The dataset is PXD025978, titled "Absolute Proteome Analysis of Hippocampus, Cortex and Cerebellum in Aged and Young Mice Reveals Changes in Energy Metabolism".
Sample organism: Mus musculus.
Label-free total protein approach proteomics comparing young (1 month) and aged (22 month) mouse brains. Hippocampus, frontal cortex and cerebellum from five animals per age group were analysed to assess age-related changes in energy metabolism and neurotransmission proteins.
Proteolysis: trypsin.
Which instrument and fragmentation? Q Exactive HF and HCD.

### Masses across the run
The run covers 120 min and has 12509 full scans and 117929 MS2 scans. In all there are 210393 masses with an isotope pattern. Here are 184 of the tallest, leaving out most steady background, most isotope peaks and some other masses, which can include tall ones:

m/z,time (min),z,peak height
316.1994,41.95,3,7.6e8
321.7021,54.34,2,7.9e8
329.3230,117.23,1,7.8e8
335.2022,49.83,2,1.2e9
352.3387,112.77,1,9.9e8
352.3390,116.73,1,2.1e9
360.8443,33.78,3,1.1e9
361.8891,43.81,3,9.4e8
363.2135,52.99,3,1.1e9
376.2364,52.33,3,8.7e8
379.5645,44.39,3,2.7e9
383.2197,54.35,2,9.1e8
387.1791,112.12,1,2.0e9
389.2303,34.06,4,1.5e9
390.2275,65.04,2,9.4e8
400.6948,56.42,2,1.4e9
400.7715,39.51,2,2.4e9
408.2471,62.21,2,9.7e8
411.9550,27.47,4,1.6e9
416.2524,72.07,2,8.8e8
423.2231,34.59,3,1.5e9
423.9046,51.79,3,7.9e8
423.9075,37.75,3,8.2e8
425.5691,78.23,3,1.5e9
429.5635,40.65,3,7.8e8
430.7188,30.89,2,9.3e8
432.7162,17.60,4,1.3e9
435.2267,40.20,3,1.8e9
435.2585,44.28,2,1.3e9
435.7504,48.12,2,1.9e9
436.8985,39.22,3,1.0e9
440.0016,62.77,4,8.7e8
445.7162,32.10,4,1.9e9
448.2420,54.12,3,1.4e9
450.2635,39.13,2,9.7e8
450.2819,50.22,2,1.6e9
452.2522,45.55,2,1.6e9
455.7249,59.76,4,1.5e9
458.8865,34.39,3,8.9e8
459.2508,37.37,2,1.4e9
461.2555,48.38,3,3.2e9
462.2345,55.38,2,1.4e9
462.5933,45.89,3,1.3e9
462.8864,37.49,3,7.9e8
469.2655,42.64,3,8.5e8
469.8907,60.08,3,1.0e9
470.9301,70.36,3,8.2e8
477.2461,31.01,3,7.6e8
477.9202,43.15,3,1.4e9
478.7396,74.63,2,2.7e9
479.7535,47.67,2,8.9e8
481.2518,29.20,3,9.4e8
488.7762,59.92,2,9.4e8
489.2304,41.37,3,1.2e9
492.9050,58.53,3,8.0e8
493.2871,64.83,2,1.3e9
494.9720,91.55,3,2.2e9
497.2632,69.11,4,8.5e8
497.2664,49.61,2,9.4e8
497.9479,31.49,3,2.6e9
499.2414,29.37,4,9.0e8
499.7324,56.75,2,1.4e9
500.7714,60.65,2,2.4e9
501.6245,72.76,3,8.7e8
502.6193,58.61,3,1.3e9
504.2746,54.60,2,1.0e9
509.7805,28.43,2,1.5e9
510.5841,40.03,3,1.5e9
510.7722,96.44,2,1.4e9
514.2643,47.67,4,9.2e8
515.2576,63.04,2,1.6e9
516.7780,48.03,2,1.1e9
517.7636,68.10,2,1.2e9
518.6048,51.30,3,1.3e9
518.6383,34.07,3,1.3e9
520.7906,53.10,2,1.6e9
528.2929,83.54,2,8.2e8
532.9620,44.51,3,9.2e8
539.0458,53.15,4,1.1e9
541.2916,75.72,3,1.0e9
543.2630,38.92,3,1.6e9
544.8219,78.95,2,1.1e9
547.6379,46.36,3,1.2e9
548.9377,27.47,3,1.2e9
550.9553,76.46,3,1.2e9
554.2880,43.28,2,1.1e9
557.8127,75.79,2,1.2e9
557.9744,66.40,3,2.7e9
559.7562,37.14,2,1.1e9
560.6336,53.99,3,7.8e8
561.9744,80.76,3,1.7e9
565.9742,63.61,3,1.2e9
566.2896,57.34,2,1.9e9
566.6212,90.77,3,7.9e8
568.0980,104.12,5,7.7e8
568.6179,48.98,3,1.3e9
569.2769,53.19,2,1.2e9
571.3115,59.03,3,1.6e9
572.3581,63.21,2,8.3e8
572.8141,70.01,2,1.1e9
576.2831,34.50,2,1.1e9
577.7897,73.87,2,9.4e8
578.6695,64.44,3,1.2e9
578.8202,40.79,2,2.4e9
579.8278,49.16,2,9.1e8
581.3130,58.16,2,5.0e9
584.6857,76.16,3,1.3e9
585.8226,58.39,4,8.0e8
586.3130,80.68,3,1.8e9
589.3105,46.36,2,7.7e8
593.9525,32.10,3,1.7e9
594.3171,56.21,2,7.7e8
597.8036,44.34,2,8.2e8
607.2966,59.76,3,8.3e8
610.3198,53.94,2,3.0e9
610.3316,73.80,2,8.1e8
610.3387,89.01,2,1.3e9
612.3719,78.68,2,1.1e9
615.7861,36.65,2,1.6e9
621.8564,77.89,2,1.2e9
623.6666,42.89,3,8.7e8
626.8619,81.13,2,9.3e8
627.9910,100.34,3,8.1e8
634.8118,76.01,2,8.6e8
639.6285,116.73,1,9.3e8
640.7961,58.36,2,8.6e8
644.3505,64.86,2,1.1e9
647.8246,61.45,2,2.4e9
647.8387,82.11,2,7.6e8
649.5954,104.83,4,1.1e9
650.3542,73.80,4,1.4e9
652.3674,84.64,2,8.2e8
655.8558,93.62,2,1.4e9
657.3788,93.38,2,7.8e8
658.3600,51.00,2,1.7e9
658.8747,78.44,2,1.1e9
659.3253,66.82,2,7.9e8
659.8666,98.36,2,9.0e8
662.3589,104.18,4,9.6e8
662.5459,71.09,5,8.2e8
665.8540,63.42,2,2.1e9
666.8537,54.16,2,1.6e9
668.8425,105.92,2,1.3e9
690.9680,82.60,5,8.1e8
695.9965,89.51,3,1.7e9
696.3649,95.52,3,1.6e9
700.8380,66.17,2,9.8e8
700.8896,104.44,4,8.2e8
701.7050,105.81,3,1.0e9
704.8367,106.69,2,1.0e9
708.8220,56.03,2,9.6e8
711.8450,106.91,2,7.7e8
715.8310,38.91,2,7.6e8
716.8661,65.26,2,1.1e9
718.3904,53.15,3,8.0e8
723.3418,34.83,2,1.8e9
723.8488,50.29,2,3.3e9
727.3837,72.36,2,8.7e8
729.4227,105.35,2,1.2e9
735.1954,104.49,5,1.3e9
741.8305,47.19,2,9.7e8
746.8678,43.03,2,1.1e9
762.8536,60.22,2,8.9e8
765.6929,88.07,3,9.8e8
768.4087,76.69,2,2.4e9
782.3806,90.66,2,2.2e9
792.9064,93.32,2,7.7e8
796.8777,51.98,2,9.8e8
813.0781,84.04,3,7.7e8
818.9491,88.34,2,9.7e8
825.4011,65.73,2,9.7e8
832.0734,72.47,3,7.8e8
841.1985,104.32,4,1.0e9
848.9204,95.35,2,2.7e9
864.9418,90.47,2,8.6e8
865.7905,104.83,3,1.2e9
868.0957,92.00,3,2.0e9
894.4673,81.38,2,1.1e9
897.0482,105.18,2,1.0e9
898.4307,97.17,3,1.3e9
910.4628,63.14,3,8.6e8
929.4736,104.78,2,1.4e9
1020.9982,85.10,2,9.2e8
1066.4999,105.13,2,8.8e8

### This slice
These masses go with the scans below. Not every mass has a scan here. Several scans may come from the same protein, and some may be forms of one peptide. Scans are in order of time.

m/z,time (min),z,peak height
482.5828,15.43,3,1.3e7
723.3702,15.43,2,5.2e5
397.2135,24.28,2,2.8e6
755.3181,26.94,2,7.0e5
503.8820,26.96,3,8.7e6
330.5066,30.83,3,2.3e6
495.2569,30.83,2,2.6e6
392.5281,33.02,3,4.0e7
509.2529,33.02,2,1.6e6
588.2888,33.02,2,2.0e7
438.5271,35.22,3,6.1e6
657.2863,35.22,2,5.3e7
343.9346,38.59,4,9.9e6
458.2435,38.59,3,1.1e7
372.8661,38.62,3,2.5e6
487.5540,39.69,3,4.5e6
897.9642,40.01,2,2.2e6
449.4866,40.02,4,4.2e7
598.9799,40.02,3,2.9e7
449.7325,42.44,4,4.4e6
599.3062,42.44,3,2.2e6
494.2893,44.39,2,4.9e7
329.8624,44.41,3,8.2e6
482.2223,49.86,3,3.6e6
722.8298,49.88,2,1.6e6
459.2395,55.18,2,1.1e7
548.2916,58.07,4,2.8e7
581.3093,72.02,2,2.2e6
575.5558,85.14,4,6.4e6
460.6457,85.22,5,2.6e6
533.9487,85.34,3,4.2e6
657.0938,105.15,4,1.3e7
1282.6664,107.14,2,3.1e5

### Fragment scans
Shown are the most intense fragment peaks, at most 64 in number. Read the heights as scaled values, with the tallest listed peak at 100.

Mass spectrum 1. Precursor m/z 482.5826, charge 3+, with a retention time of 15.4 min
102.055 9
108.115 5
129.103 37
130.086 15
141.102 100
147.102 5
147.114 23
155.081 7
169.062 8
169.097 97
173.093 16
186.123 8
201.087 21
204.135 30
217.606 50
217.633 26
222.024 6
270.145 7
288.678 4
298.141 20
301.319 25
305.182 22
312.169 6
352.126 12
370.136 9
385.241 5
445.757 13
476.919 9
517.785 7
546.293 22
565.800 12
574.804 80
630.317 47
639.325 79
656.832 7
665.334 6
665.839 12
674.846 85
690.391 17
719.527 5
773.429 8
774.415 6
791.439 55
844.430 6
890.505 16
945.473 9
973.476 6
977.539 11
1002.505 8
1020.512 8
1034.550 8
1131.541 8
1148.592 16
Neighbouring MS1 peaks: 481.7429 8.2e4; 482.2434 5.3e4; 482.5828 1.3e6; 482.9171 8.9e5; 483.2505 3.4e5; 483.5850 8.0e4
Annotated peaks: y1 at 147.114, y2 at 204.135, y3 at 305.182, y7 at 690.391, y8 at 791.439, y9 at 890.505, y9++ at 445.757, y10 at 977.539, y11 at 1034.550, y11++ at 517.785, y12++ at 546.293, y13 at 1148.592, y13++ at 574.804, y14++ at 639.325, y15++ at 674.846, b2 at 169.097, b3 at 298.141, y1-H2O at 129.103, y1-NH3 at 130.086, y2-H2O at 186.123, y8-H2O at 773.429, y8-NH3 at 774.415, y13-H2O++ at 565.800, y14-H2O++ at 630.317, y15-H2O++ at 665.839, a2 at 141.102, a3 at 270.145, int AT-H2O at 155.081, int AT at 173.093, int AE at 201.087, imm. E at 102.055
Sequence: PAEGGGSVTSRAATGK [firm]
Source protein: Glutamate decarboxylase 2 (Gad2, P48320)

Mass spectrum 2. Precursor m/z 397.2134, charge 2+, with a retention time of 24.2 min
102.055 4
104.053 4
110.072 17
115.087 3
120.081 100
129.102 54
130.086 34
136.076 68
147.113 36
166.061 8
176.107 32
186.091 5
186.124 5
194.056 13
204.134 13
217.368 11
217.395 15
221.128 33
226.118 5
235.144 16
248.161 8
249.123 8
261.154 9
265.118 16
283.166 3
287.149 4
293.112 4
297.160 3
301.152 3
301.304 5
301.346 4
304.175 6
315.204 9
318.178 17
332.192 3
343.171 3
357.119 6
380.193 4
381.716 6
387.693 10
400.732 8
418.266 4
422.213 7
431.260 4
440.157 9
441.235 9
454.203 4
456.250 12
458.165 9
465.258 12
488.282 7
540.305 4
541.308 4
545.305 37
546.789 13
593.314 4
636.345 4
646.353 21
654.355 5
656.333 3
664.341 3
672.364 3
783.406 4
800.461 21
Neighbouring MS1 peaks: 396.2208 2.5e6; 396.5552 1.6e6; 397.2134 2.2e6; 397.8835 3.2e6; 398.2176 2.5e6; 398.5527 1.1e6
Annotated peaks: y1 at 147.113, y2 at 261.154, y3 at 318.178, y4 at 431.260, y5 at 488.282, y6 at 545.305, y7 at 646.353, b2 at 249.123, y1-H2O at 129.102, y1-NH3 at 130.086, y3-NH3 at 301.152, a2 at 221.128, imm. F at 120.081
Sequence: FTGGIGNK [firm]
Source protein: Glutamate decarboxylase 2 (Gad2, P48320)

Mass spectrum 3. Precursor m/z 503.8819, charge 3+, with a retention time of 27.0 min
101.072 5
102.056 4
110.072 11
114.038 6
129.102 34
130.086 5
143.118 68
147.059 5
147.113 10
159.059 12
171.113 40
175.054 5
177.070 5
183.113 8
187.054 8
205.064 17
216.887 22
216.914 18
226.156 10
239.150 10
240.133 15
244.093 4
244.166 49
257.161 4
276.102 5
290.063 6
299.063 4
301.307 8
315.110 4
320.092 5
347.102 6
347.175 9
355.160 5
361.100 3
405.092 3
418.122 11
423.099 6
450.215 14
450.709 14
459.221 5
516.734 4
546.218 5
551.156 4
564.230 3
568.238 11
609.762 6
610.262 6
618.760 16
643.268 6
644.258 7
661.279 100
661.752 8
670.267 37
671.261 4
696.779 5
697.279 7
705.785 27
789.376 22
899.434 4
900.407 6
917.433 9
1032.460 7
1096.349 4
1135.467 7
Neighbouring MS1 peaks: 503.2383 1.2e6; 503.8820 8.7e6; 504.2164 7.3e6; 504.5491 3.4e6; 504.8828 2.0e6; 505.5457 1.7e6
Annotated peaks: y1 at 147.113, y2 at 244.166, y3 at 347.175, y5 at 564.230, y6 at 661.279, y7 at 789.376, y8 at 917.433, y8++ at 459.221, y9 at 1032.460, y9++ at 516.734, y10 at 1135.467, y10++ at 568.238, y11++ at 618.760, y12++ at 670.267, y13++ at 705.785, b2 at 171.113, y1-H2O at 129.102, y1-NH3 at 130.086, y2-H2O at 226.156, y6-NH3 at 644.258, y8-NH3 at 900.407, y8-NH3++ at 450.709, y11-H2O++ at 609.762, y12-NH3++ at 661.752, y13-H2O++ at 696.779, y13-NH3++ at 697.279, a2 at 143.118, int AC-CO at 147.059, int AC at 175.054, int CT-CO at 177.070, int CT-H2O at 187.054, int CT at 205.064, int DQ at 244.093, int QK at 257.161, int ACT at 276.102, int PCN at 315.110, int TCD at 320.092, int CDQ at 347.102, int PCNC at 418.122, int CTCD at 423.099, imm. Q at 101.072, y11-H2O++ M+1 at 610.262
Sequence: VACTCDQKPCNCPK [firm]
Source protein: Glutamate decarboxylase 2 (Gad2, P48320)

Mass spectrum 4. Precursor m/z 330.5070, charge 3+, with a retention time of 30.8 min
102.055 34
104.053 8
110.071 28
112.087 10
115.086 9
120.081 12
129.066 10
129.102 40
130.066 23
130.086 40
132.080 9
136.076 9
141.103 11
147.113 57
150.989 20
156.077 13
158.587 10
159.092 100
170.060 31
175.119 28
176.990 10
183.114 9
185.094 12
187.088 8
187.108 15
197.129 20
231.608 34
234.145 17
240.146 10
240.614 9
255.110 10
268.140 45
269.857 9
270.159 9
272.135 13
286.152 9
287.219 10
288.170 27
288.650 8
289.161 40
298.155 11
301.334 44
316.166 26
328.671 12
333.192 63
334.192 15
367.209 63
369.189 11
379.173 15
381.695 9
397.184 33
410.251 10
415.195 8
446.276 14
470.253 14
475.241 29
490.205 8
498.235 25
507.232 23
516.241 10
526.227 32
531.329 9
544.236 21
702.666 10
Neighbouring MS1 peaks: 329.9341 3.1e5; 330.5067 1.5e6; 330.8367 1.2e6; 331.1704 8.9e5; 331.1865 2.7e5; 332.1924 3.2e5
Annotated peaks: y1 at 147.113, y2 at 333.192, y3 at 446.276, b2 at 286.152, b3 at 415.195, b4 at 544.236, y1-H2O at 129.102, y1-NH3 at 130.086, y2-NH3 at 316.166, y2-NH3++ at 158.587, b2-H2O at 268.140, b3-H2O at 397.184, b4-H2O at 526.227, a1 at 102.055, a4 at 516.241, imm. R-NH3 at 112.087, imm. W at 159.092
Sequence: EREELWK [firm]
Source protein: Serine/threonine-protein phosphatase 2A 56 kDa regulatory subunit epsilon isoform (Ppp2r5e, Q61151) (or a close relative)

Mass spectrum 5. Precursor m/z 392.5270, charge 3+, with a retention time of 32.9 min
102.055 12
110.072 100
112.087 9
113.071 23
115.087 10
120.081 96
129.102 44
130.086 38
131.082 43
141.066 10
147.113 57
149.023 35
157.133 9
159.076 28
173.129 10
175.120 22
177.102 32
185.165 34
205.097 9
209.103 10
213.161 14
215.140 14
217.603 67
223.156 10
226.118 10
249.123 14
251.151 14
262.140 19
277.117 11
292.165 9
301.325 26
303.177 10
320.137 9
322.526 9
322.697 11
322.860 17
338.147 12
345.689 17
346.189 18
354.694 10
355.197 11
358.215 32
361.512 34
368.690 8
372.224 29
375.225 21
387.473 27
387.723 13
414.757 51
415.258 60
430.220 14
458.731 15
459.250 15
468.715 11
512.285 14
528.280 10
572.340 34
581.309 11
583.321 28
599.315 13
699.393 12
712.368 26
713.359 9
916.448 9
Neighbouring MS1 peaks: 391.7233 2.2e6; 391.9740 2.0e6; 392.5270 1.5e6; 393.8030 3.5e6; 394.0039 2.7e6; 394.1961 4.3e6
Annotated peaks: y1 at 147.113, y2 at 262.140, y3 at 375.225, y4 at 512.285, y5 at 583.321, y5++ at 292.165, y6 at 712.368, y7++ at 430.220, y8 at 916.448, y8++ at 458.731, b2 at 159.076, y1-H2O at 129.102, y1-NH3 at 130.086, b2-H2O at 141.066, a2 at 131.082, int EAH-H2O at 320.137, int EAH at 338.147, imm. E at 102.055, imm. H at 110.072, imm. F at 120.081
Sequence: GTTGFEAHIDK [firm]
Source protein: Glutamate decarboxylase 2 (Gad2, P48320)

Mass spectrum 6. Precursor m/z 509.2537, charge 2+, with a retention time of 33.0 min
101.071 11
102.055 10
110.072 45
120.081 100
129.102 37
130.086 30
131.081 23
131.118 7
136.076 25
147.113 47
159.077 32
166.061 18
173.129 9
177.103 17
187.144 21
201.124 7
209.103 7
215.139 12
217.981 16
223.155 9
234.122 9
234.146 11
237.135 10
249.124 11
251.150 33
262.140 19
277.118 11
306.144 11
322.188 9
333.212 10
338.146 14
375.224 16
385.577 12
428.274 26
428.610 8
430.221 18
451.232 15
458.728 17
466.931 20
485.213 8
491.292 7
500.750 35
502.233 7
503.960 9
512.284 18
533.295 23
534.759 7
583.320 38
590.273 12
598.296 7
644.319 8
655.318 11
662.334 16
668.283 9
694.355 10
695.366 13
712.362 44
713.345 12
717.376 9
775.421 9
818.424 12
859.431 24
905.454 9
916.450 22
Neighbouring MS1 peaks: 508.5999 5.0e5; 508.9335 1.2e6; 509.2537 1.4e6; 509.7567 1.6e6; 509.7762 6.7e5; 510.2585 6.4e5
Compared with scan 5, the neutral mass is about 158.07 Da lighter. The two peak together, so the shorter may have broken off the longer in the ion source. Shared peaks include scan 5's y2, y3, y4, y5, y6, y7++, y8 and y8++.
Annotated peaks: y1 at 147.113, y2 at 262.140, y3 at 375.224, y4 at 512.284, y5 at 583.320, y6 at 712.362, y7 at 859.431, y7++ at 430.221, y8 at 916.450, y8++ at 458.728, b2 at 159.077, b3 at 306.144, y1-H2O at 129.102, y1-NH3 at 130.086, y6-H2O at 694.355, a2 at 131.081, int AH at 209.103, int HI-CO at 223.155, int FE-CO at 249.124, int HI at 251.150, int FE at 277.118, int AHI at 322.188, int EAH at 338.146, int EAHI at 451.232, int FEAH at 485.213, imm. E at 102.055, imm. H at 110.072, imm. F at 120.081
Sequence: TGFEAHIDK [firm]
Source protein: Glutamate decarboxylase 2 (Gad2, P48320)

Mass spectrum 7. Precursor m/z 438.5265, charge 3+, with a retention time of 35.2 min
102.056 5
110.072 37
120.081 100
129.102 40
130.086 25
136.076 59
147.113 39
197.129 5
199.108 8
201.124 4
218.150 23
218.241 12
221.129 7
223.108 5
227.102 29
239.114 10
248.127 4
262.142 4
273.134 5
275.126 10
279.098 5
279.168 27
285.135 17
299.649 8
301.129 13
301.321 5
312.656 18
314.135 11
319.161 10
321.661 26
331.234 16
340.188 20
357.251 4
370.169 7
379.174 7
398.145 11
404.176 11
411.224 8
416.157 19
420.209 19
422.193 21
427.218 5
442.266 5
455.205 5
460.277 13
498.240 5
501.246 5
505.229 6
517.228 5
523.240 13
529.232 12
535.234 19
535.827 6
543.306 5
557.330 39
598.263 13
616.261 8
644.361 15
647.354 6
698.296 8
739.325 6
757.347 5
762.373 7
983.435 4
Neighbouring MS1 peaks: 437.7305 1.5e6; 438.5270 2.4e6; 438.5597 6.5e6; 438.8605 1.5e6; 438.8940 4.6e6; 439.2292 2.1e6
Annotated peaks: y1 at 147.113, y2 at 262.142, y3 at 319.161, y4 at 420.209, y5 at 535.234, y6 at 698.296, b2 at 301.129, b3 at 416.157, b4 at 529.232, y1-H2O at 129.102, y1-NH3 at 130.086, y5-H2O at 517.228, b3-H2O at 398.145, b5-H2O at 598.263, a2 at 273.134, a4 at 501.246, imm. H at 110.072, imm. Y at 136.076
Sequence: HYDLSYDTGDK [firm]
Source protein: Glutamate decarboxylase 2 (Gad2, P48320)

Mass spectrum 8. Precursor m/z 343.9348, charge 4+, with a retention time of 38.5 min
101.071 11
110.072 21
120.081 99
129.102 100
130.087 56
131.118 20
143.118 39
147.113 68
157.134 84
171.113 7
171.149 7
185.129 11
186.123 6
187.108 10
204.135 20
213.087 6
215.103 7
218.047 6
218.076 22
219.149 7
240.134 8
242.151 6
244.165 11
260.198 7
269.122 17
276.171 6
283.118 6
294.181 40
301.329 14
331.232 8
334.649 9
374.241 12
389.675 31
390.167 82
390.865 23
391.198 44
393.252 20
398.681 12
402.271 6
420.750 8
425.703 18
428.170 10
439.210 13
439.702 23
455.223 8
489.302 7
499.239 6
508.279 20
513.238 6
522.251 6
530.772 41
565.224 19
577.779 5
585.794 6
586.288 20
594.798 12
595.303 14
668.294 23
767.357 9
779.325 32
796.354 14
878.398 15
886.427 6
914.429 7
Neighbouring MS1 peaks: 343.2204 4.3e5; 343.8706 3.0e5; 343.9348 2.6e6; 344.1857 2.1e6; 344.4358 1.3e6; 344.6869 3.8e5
Annotated peaks: y1 at 147.113, y2 at 294.181, y3 at 393.252, y4 at 508.279, y9++ at 530.772, y10++ at 594.798, b2 at 185.129, y1-H2O at 129.102, y1-NH3 at 130.087, y2-H2O at 276.171, y10-H2O++ at 585.794, y10-NH3++ at 586.288, a2 at 157.134, imm. Q at 101.071, imm. H at 110.072, imm. F at 120.081, y10++ M+1 at 595.303
Sequence: ALQCGRHVDVFK [firm]
Source protein: Glutamate decarboxylase 2 (Gad2, P48320)

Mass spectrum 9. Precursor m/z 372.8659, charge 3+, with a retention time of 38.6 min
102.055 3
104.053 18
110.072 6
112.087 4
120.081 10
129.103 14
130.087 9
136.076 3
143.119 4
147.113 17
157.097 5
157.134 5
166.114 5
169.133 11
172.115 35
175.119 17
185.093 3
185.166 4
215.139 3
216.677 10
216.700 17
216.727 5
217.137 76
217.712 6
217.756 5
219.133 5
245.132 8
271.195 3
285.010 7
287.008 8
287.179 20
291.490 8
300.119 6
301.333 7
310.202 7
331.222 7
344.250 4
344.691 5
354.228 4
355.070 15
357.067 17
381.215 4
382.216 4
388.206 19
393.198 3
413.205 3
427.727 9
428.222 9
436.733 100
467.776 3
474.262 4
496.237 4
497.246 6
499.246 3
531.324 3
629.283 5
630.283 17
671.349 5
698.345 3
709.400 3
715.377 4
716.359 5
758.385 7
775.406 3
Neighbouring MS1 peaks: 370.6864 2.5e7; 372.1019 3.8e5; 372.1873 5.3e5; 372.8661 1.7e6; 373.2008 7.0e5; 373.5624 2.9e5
Annotated peaks: y1 at 175.119, y2 at 331.222, y2++ at 166.114, y4++ at 287.179, y5++ at 344.691, y6 at 775.406, y6++ at 388.206, y7++ at 436.733, y7+++ at 291.490, b2 at 245.132, y5-NH3 at 671.349, y6-NH3 at 758.385, y7-H2O++ at 427.727, y7-NH3++ at 428.222, a2 at 217.137, int PS-CO at 157.097, int PS at 185.093, int PSD at 300.119, int IPSD at 413.205, int PSDLER at 698.345, imm. E at 102.055, imm. M at 104.053, imm. R-NH3 at 112.087
Sequence: MIPSDLERR [firm]
Source protein: Glutamate decarboxylase 2 (Gad2, P48320)

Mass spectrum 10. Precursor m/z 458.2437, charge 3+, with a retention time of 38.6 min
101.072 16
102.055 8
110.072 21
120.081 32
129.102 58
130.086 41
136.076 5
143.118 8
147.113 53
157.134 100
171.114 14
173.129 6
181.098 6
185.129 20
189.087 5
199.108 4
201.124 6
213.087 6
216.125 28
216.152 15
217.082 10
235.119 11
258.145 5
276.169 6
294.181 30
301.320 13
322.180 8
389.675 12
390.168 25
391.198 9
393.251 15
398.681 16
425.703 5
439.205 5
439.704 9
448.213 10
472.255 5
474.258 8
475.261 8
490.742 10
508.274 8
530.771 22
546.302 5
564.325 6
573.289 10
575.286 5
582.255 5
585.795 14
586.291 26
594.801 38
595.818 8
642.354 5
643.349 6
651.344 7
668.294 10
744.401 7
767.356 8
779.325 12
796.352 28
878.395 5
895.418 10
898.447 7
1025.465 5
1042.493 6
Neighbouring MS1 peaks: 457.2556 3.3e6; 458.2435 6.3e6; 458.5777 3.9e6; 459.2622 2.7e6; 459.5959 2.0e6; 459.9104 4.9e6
The same neutral mass as scan 8, at another charge and at about the same time. Recurring here: that scan's b2, y1, y2, y3, y4, y9++ and y10++.
Annotated peaks: y1 at 147.113, y2 at 294.181, y3 at 393.251, y4 at 508.274, y6 at 744.401, y9++ at 530.771, y10++ at 594.801, y11++ at 651.344, b2 at 185.129, b9++ at 490.742, y1-H2O at 129.102, y1-NH3 at 130.086, y2-H2O at 276.169, y10-H2O++ at 585.795, y10-NH3++ at 586.291, a2 at 157.134, imm. Q at 101.072, imm. H at 110.072, imm. F at 120.081
Sequence: ALQCGRHVDVFK [firm]
Source protein: Glutamate decarboxylase 2 (Gad2, P48320)

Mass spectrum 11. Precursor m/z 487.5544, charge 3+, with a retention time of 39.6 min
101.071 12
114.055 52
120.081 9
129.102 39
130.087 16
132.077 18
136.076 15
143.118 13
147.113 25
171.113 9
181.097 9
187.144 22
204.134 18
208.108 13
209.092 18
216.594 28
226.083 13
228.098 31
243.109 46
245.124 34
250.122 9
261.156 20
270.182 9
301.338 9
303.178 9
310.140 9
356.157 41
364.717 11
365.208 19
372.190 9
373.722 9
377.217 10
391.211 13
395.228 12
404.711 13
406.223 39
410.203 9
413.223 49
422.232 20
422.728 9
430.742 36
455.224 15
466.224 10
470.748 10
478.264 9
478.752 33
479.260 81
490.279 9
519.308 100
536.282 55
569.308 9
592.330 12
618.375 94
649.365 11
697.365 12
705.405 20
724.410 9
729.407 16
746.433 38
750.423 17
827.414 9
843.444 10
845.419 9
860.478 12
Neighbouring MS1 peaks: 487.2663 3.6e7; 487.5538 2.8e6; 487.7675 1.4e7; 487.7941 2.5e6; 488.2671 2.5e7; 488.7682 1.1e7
Annotated peaks: y1 at 147.113, y2 at 204.134, y4 at 466.224, y1-H2O at 129.102, y1-NH3 at 130.087, imm. F at 120.081, imm. Y at 136.076
Sequence: NREGYEM[Oxidation]VFDGK [speculative]
Source protein: Glutamate decarboxylase 2 (Gad2, P48320), if the peptide is right

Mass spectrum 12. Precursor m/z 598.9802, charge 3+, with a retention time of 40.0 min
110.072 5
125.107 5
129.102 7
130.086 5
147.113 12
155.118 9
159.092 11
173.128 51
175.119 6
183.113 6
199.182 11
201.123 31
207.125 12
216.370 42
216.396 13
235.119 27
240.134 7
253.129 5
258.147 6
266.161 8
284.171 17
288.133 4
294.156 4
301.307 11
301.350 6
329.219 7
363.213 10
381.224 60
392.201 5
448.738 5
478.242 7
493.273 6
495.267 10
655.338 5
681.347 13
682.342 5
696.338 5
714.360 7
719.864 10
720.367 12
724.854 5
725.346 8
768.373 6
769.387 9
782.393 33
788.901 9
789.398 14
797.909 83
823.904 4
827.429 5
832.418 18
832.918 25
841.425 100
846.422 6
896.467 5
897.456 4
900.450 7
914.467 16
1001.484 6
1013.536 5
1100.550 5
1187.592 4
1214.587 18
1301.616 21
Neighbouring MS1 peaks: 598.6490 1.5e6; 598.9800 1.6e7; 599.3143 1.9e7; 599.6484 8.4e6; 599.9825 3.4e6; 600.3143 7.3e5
Annotated peaks: y1 at 147.113, y2 at 284.171, y3 at 381.224, y4 at 495.267, y5 at 681.347, y6 at 782.393, y11++ at 655.338, y12++ at 719.864, y14++ at 797.909, y15++ at 841.425, b2 at 201.123, b3 at 258.147, b8 at 827.429, b9 at 914.467, b10 at 1013.536, y1-H2O at 129.102, y1-NH3 at 130.086, y2-H2O at 266.161, y3-H2O at 363.213, y4-NH3 at 478.242, y14-H2O++ at 788.901, y14-NH3++ at 789.398, y15-H2O++ at 832.418, y15-NH3++ at 832.918, b2-H2O at 183.113, b3-H2O at 240.134, a2 at 173.128, int PH-CO at 207.125, int PH at 235.119, int TW at 288.133, imm. H at 110.072, imm. W at 159.092, y12++ M+1 at 720.367
Sequence: LSGVERANSVTWNPHK [firm]
Source protein: Glutamate decarboxylase 2 (Gad2, P48320)

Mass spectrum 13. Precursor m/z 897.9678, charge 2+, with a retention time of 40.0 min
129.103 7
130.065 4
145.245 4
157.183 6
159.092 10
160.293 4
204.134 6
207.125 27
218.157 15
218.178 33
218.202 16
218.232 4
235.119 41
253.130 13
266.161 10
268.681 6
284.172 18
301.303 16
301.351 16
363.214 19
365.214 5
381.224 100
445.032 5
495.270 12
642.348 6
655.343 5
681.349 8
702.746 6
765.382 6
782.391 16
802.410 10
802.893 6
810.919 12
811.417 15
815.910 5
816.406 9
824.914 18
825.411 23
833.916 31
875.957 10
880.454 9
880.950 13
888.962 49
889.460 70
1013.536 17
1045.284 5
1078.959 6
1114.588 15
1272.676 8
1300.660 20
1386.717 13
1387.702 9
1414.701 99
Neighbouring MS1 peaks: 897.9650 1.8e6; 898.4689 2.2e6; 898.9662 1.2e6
Same neutral mass as scan 12, in a different charge state and at about the same time. Shared peaks include that scan's b10, y2, y3, y4, y5, y6 and y11++.
Annotated peaks: y2 at 284.172, y3 at 381.224, y4 at 495.270, y5 at 681.349, y6 at 782.391, y11++ at 655.343, b6 at 642.348, b10 at 1013.536, b11 at 1114.588, b12 at 1300.660, b13 at 1414.701, b15++ at 824.914, y1-H2O at 129.103, y2-H2O at 266.161, y3-H2O at 363.214, y6-NH3 at 765.382, b15-H2O++ at 815.910, b15-NH3++ at 816.406, a12 at 1272.676, a13 at 1386.717, parent-H2O++ at 888.962, parent-NH3++ at 889.460, int PH-CO at 207.125, int PH at 235.119, imm. W at 159.092, b15++ M+1 at 825.411
Sequence: LSGVERANSVTWNPHK [firm]
Source protein: Glutamate decarboxylase 2 (Gad2, P48320)

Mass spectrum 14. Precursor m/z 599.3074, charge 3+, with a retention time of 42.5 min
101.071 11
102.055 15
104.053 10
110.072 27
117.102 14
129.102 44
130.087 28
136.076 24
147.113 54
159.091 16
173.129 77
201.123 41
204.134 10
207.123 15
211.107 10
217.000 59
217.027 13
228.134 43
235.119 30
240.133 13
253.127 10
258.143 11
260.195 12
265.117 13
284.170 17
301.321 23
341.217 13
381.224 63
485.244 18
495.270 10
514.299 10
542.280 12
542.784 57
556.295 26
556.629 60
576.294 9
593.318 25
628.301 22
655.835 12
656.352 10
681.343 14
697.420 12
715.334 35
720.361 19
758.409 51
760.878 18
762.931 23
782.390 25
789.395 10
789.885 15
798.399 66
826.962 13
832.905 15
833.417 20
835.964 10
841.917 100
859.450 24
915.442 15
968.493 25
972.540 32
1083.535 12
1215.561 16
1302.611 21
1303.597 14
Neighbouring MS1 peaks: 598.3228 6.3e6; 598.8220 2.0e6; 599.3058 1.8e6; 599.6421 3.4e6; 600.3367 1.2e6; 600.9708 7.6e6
Relative to scan 13, this peptide measures about 0.98 Da heavier. Recurring here: scan 13's y2, y3, y4, y5 and y6. Moved by the same mass, divided by the ion's charge: that scan's y11++ to 655.835.
Annotated peaks: y1 at 147.113, y2 at 284.170, y3 at 381.224, y4 at 495.270, y5 at 681.343, y6 at 782.390, y8 at 968.493, y9 at 1083.535, y11++ at 655.835, y12++ at 720.361, y14++ at 798.399, y15++ at 841.917, b2 at 201.123, b3 at 258.143, b9 at 915.442, y1-H2O at 129.102, y1-NH3 at 130.087, y13-H2O++ at 760.878, y14-H2O++ at 789.395, y14-NH3++ at 789.885, y15-H2O++ at 832.905, y15-NH3++ at 833.417, b3-H2O at 240.133, a2 at 173.129, int PH-CO at 207.123, int PH at 235.119, imm. E at 102.055, imm. H at 110.072, imm. W at 159.091
Sequence: LSGVERAN[Deamidated]SVTWNPHK [good]
Source protein: Glutamate decarboxylase 2 (Gad2, P48320)

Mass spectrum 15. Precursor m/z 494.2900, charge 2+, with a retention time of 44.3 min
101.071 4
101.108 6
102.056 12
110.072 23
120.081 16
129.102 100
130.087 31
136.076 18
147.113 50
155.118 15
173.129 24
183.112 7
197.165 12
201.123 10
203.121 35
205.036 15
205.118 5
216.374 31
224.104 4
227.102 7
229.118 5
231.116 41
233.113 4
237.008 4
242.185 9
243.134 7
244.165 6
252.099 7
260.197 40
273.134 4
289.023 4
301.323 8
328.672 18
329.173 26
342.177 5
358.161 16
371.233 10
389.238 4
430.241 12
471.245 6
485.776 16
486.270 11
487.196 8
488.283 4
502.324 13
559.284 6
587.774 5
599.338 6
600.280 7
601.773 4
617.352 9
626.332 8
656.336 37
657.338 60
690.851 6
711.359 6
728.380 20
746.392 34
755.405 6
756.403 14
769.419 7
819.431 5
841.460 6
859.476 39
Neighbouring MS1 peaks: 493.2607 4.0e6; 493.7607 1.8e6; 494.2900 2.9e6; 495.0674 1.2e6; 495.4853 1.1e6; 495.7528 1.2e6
Annotated peaks: y1 at 147.113, y2 at 260.197, y3 at 389.238, y4 at 502.324, y5 at 617.352, y6 at 746.392, y7 at 859.476, y7++ at 430.241, b2 at 242.185, b3 at 371.233, b5 at 599.338, b6 at 728.380, b7 at 841.460, y1-H2O at 129.102, y1-NH3 at 130.087, b6-NH3 at 711.359, a1 at 101.108, parent-NH3++ at 485.776, int LED at 358.161, int LEDL at 471.245, imm. E at 102.056
Sequence: KLEDLELK [firm]
Source protein: Serine/threonine-protein phosphatase 2A 56 kDa regulatory subunit epsilon isoform (Ppp2r5e, Q61151)

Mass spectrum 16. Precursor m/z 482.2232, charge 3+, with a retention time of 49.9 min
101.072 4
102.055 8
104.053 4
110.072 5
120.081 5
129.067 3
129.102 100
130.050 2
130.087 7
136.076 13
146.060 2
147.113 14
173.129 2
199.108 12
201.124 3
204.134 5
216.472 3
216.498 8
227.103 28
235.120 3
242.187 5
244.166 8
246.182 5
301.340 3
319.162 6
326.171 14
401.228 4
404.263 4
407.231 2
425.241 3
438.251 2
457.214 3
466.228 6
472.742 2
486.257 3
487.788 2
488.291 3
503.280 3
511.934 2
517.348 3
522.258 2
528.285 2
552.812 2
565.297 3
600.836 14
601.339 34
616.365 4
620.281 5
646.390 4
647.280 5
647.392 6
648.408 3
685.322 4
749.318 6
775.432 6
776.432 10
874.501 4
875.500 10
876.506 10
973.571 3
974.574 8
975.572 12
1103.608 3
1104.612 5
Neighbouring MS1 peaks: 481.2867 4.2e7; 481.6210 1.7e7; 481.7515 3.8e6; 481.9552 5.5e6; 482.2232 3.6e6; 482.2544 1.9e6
Annotated peaks: y1 at 147.113, y2 at 204.134, y3 at 319.162, y4 at 466.228, y5 at 565.297, b4 at 457.214, b5 at 620.281, b6 at 749.318, y1-H2O at 129.102, y1-NH3 at 130.087, imm. E at 102.055, imm. M at 104.053, imm. F at 120.081, imm. Y at 136.076
Sequence: NREGYEMVFDGK [firm]
Source protein: Glutamate decarboxylase 2 (Gad2, P48320)

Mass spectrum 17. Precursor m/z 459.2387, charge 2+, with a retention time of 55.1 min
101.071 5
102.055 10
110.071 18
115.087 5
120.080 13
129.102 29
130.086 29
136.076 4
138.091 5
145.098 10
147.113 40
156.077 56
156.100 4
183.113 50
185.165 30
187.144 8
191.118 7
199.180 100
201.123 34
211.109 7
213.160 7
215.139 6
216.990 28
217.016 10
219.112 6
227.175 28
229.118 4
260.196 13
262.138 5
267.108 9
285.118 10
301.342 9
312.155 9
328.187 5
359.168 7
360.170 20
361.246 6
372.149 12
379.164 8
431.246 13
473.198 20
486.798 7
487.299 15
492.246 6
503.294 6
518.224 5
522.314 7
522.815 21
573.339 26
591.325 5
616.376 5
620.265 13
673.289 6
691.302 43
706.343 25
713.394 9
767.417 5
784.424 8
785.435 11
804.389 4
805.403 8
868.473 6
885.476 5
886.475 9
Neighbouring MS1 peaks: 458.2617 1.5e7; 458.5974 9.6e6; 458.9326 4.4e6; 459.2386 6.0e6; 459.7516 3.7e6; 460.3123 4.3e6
Annotated peaks: y1 at 156.077, y2 at 285.118, y3 at 372.149, y4 at 473.198, y5 at 620.265, y6 at 691.302, y7 at 804.389, b2 at 227.175, y2-H2O at 267.108, y6-H2O at 673.289, a2 at 199.180, imm. E at 102.055, imm. H at 110.071, imm. F at 120.080
Sequence: LIAFTSEH [firm]
Source protein: Glutamate decarboxylase 2 (Gad2, P48320)

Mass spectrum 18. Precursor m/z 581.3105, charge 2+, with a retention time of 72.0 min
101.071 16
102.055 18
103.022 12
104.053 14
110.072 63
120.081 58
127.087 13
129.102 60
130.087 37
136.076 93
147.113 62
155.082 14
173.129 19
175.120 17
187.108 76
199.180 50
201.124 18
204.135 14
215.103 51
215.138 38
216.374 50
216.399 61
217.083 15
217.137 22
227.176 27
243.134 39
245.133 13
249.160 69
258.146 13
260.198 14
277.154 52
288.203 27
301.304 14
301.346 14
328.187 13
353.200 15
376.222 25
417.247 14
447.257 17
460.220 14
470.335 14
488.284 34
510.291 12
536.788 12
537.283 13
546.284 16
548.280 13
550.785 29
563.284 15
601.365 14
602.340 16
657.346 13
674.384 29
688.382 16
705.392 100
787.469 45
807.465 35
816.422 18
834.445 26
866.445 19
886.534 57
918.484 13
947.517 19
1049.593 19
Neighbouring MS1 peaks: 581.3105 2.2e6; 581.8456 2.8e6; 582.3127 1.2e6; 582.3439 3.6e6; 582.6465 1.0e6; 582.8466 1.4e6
Annotated peaks: y1 at 147.113, y6 at 705.392, y6++ at 353.200, y7 at 834.445, y8 at 947.517, b2 at 215.103, b3 at 328.187, y1-H2O at 129.102, y1-NH3 at 130.087, y3-NH3 at 376.222, y7-H2O at 816.422, a2 at 187.108, int PSQF at 460.220, imm. Q at 101.071, imm. E at 102.055, imm. F at 120.081
Sequence: DVIEPSQFVK [fair]
Source protein: Serine/threonine-protein phosphatase 2A 56 kDa regulatory subunit epsilon isoform (Ppp2r5e, Q61151) (or a close relative), if the peptide is right

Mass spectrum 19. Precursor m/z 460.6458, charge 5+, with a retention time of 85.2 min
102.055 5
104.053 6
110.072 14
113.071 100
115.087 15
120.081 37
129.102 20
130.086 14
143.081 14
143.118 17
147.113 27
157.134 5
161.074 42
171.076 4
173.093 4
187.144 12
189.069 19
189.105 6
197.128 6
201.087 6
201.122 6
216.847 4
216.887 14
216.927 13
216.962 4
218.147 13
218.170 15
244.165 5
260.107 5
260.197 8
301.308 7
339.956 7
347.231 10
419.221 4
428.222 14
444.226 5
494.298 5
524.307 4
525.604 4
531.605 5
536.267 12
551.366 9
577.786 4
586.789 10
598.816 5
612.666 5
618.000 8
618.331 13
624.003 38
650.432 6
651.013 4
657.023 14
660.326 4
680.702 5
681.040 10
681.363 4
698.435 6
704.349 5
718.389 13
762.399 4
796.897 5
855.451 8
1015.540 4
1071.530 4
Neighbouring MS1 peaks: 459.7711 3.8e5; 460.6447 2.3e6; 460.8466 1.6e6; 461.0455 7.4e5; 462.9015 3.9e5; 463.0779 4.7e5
Annotated peaks: y1 at 147.113, y2 at 260.197, y3 at 347.231, y4 at 494.298, y6 at 718.389, y7 at 855.451, y7++ at 428.222, y9 at 1071.530, y9++ at 536.267, y10++ at 586.789, y11++ at 660.326, y16+++ at 624.003, y17+++ at 657.023, y18+++ at 680.702, b2 at 189.069, b3 at 260.107, y1-H2O at 129.102, y1-NH3 at 130.086, y7-H2O++ at 419.221, y10-H2O++ at 577.786, a2 at 161.074, int AA-CO at 115.087, int AA at 143.081, int VP at 197.128, int SL at 201.122, int PRLIA at 551.366, int PRLIAF at 698.435, imm. E at 102.055, imm. M at 104.053, imm. H at 110.072, imm. F at 120.081, y18+++ M+1 at 681.040
Sequence: GMAAVPRLIAFTSEHSHFSLK [firm]
Source protein: Glutamate decarboxylase 2 (Gad2, P48320)

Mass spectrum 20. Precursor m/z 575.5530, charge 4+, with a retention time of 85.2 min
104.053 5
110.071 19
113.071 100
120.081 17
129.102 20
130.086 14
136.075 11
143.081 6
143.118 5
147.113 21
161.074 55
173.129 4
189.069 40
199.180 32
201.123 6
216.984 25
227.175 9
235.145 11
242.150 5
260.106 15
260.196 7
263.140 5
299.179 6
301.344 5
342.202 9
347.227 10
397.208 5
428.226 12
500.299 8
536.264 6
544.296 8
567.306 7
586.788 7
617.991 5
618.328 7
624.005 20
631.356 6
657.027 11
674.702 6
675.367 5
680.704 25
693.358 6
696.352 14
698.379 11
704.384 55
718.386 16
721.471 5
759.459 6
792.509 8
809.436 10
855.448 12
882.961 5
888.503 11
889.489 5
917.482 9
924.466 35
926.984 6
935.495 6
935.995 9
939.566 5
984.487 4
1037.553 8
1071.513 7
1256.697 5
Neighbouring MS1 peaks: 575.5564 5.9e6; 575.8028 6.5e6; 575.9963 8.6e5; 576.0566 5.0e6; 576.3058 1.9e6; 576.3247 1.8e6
The same neutral mass as scan 19, in a different charge state and at about the same time. Shared peaks include scan 19's y7, y7++, y9, y9++, y10++, y16+++, y17+++ and y18+++.
Annotated peaks: y1 at 147.113, y2 at 260.196, y3 at 347.227, y5 at 631.356, y6 at 718.386, y7 at 855.448, y7++ at 428.226, y8 at 984.487, y9 at 1071.513, y9++ at 536.264, y10++ at 586.788, y16++ at 935.495, y16+++ at 624.005, y17+++ at 657.027, y18+++ at 680.704, y19+++ at 704.384, b2 at 189.069, b3 at 260.106, y1-H2O at 129.102, y1-NH3 at 130.086, y16-NH3++ at 926.984, a2 at 161.074, int AA at 143.081, int SL-CO at 173.129, int LI-CO at 199.180, int SL at 201.123, int LI at 227.175, int AAV at 242.150, imm. M at 104.053, imm. H at 110.071, imm. F at 120.081, y16++ M+1 at 935.995
Sequence: GMAAVPRLIAFTSEHSHFSLK [firm]
Source protein: Glutamate decarboxylase 2 (Gad2, P48320)

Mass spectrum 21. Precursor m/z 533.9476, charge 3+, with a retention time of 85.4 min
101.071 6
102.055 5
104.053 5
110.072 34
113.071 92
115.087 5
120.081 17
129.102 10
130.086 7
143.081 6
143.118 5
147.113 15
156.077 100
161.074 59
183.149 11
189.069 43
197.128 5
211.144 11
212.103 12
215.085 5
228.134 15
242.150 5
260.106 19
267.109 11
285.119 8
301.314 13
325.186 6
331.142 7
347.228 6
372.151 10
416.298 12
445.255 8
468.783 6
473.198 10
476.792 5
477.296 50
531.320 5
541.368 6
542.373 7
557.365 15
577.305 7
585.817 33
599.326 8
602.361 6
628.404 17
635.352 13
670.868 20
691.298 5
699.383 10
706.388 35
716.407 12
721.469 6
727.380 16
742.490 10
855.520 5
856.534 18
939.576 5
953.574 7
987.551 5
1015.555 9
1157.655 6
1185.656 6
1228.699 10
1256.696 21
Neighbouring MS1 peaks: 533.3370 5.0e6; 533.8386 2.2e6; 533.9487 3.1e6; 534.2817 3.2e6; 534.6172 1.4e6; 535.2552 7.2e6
Relative to scan 17, the neutral mass is about 682.36 Da heavier. The peaks in common include that scan's y1, y2, y3, y4 and y6.
Annotated peaks: y1 at 156.077, y2 at 285.119, y3 at 372.151, y4 at 473.198, y6 at 691.298, y10++ at 585.817, y11++ at 635.352, y12++ at 670.868, y13++ at 706.388, b2 at 189.069, b3 at 260.106, b4 at 331.142, y2-H2O at 267.109, y10-NH3++ at 577.305, a2 at 161.074, int AA-CO at 115.087, int AA at 143.081, int VP at 197.128, int AAV at 242.150, imm. E at 102.055, imm. M at 104.053, imm. H at 110.072, imm. F at 120.081
Sequence: GMAAVPRLIAFTSEH [firm]
Source protein: Glutamate decarboxylase 2 (Gad2, P48320)

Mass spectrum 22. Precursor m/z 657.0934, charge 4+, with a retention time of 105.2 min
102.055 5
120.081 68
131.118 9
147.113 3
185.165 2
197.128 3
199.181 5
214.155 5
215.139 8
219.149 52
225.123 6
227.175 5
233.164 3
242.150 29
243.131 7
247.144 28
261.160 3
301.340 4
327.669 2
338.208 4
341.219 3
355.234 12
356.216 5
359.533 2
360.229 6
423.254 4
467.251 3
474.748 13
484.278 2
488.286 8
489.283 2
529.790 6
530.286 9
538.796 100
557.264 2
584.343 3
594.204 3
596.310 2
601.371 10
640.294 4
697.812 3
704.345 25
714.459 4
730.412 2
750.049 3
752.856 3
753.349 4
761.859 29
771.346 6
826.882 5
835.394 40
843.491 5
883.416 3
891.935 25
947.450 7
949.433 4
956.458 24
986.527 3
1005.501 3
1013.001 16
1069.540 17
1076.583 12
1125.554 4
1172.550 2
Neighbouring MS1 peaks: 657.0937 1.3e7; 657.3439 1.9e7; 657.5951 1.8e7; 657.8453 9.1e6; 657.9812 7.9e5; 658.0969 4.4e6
Annotated peaks: y1 at 147.113, y8 at 1076.583, y8++ at 538.796, y8+++ at 359.533, y9++ at 596.310, y11++ at 704.345, y12++ at 761.859, y13++ at 835.394, y13+++ at 557.264, y14++ at 891.935, y15++ at 956.458, y16++ at 1013.001, y17++ at 1069.540, b2 at 247.144, b3 at 360.229, b4 at 488.286, b5 at 601.371, b6 at 714.459, b7 at 843.491, y8-H2O++ at 529.790, y8-NH3++ at 530.286, y12-H2O++ at 752.856, y12-NH3++ at 753.349, y13-NH3++ at 826.882, y14-NH3++ at 883.416, y15-H2O++ at 947.450, b5-NH3 at 584.343, a2 at 219.149, int LL-CO at 199.181, int LQ-CO at 214.155, int LE-CO at 215.139, int LE-H2O at 225.123, int LL at 227.175, int LF-CO at 233.164, int LQ at 242.150, int LE at 243.131, int LF at 261.160, int LLE-H2O at 338.208, int VLQ at 341.219, int LQL at 355.234, int LLE at 356.216, int QLLE at 484.278, imm. E at 102.055, imm. F at 120.081
Sequence: FVLQLLELFDSEDPRERDYLK [firm]
Source protein: Serine/threonine-protein phosphatase 2A 56 kDa regulatory subunit epsilon isoform (Ppp2r5e, Q61151)

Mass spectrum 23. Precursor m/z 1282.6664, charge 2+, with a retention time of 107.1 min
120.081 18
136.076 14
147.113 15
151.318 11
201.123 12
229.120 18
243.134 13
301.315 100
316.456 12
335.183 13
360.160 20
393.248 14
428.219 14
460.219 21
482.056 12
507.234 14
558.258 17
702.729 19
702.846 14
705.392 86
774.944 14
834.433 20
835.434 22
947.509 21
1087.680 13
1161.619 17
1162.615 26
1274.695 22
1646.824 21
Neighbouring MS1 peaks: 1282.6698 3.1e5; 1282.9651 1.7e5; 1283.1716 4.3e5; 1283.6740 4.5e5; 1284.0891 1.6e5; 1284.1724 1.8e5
Annotated peaks: y1 at 147.113, y3 at 393.248, y6 at 705.392, y7 at 834.433, y8 at 947.509, y10 at 1161.619, y11 at 1274.695, b2 at 229.120, b3 at 360.160, b4 at 507.234, a2 at 201.123, int EL at 243.134, int PSQF at 460.219, imm. F at 120.081
Sequence: EVMFLGELEEILDVIEPSQFVK [good]
Source protein: Serine/threonine-protein phosphatase 2A 56 kDa regulatory subunit epsilon isoform (Ppp2r5e, Q61151)

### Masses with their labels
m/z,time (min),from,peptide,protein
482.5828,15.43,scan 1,PAEGGGSVTSRAATGK,Gad2
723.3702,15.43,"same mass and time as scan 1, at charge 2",PAEGGGSVTSRAATGK,Gad2
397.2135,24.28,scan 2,FTGGIGNK,Gad2
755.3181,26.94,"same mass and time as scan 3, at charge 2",VACTCDQKPCNCPK,Gad2
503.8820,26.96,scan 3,VACTCDQKPCNCPK,Gad2
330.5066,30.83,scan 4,EREELWK,Ppp2r5e (or a close relative)
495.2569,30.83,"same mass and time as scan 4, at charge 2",EREELWK,Ppp2r5e (or a close relative)
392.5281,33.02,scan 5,GTTGFEAHIDK,Gad2
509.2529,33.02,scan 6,TGFEAHIDK,Gad2
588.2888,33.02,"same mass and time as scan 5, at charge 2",GTTGFEAHIDK,Gad2
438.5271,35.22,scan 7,HYDLSYDTGDK,Gad2
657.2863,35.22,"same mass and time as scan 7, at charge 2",HYDLSYDTGDK,Gad2
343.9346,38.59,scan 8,ALQCGRHVDVFK,Gad2
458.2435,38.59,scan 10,ALQCGRHVDVFK,Gad2
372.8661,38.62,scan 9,MIPSDLERR,Gad2
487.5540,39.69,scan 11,NREGYEM[Oxidation]VFDGK (only a guess),"Gad2, if the peptide is right"
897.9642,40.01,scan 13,LSGVERANSVTWNPHK,Gad2
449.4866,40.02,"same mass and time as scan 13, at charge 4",LSGVERANSVTWNPHK,Gad2
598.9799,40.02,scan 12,LSGVERANSVTWNPHK,Gad2
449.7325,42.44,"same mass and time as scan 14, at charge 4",LSGVERAN[Deamidated]SVTWNPHK,Gad2
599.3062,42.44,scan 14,LSGVERAN[Deamidated]SVTWNPHK,Gad2
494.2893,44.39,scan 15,KLEDLELK,Ppp2r5e
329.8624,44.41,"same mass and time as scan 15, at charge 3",KLEDLELK,Ppp2r5e
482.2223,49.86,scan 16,NREGYEMVFDGK,Gad2
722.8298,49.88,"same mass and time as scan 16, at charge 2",NREGYEMVFDGK,Gad2
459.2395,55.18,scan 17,LIAFTSEH,Gad2
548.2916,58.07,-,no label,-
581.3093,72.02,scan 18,DVIEPSQFVK (uncertain),"Ppp2r5e (or a close relative), if the peptide is right"
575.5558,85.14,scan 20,GMAAVPRLIAFTSEHSHFSLK,Gad2
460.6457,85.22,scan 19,GMAAVPRLIAFTSEHSHFSLK,Gad2
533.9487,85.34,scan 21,GMAAVPRLIAFTSEH,Gad2
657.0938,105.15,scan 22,FVLQLLELFDSEDPRERDYLK,Ppp2r5e
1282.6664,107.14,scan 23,EVMFLGELEEILDVIEPSQFVK,Ppp2r5e

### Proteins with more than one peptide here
- Scans 1, 2, 3, 5, 6, 7, 8, 9, 10, 12, 13, 14, 16, 17, 19, 20 and 21: 13 peptides of Glutamate decarboxylase 2 (Gad2, P48320). These scans cover residues 36-43, 55-84, 266-286, 310-318, 381-396, 432-454, 463-473 and 487-498 of its 585 residues. Scan 11 may belong here too.
- Scans 4, 15, 22 and 23: 4 peptides of Serine/threonine-protein phosphatase 2A 56 kDa regulatory subunit epsilon isoform (Ppp2r5e, Q61151). These scans cover residues 180-200, 318-339 and 442-456 of its 467 residues. 1 of the peptides could also come from a close relative. Scan 18 may belong here too.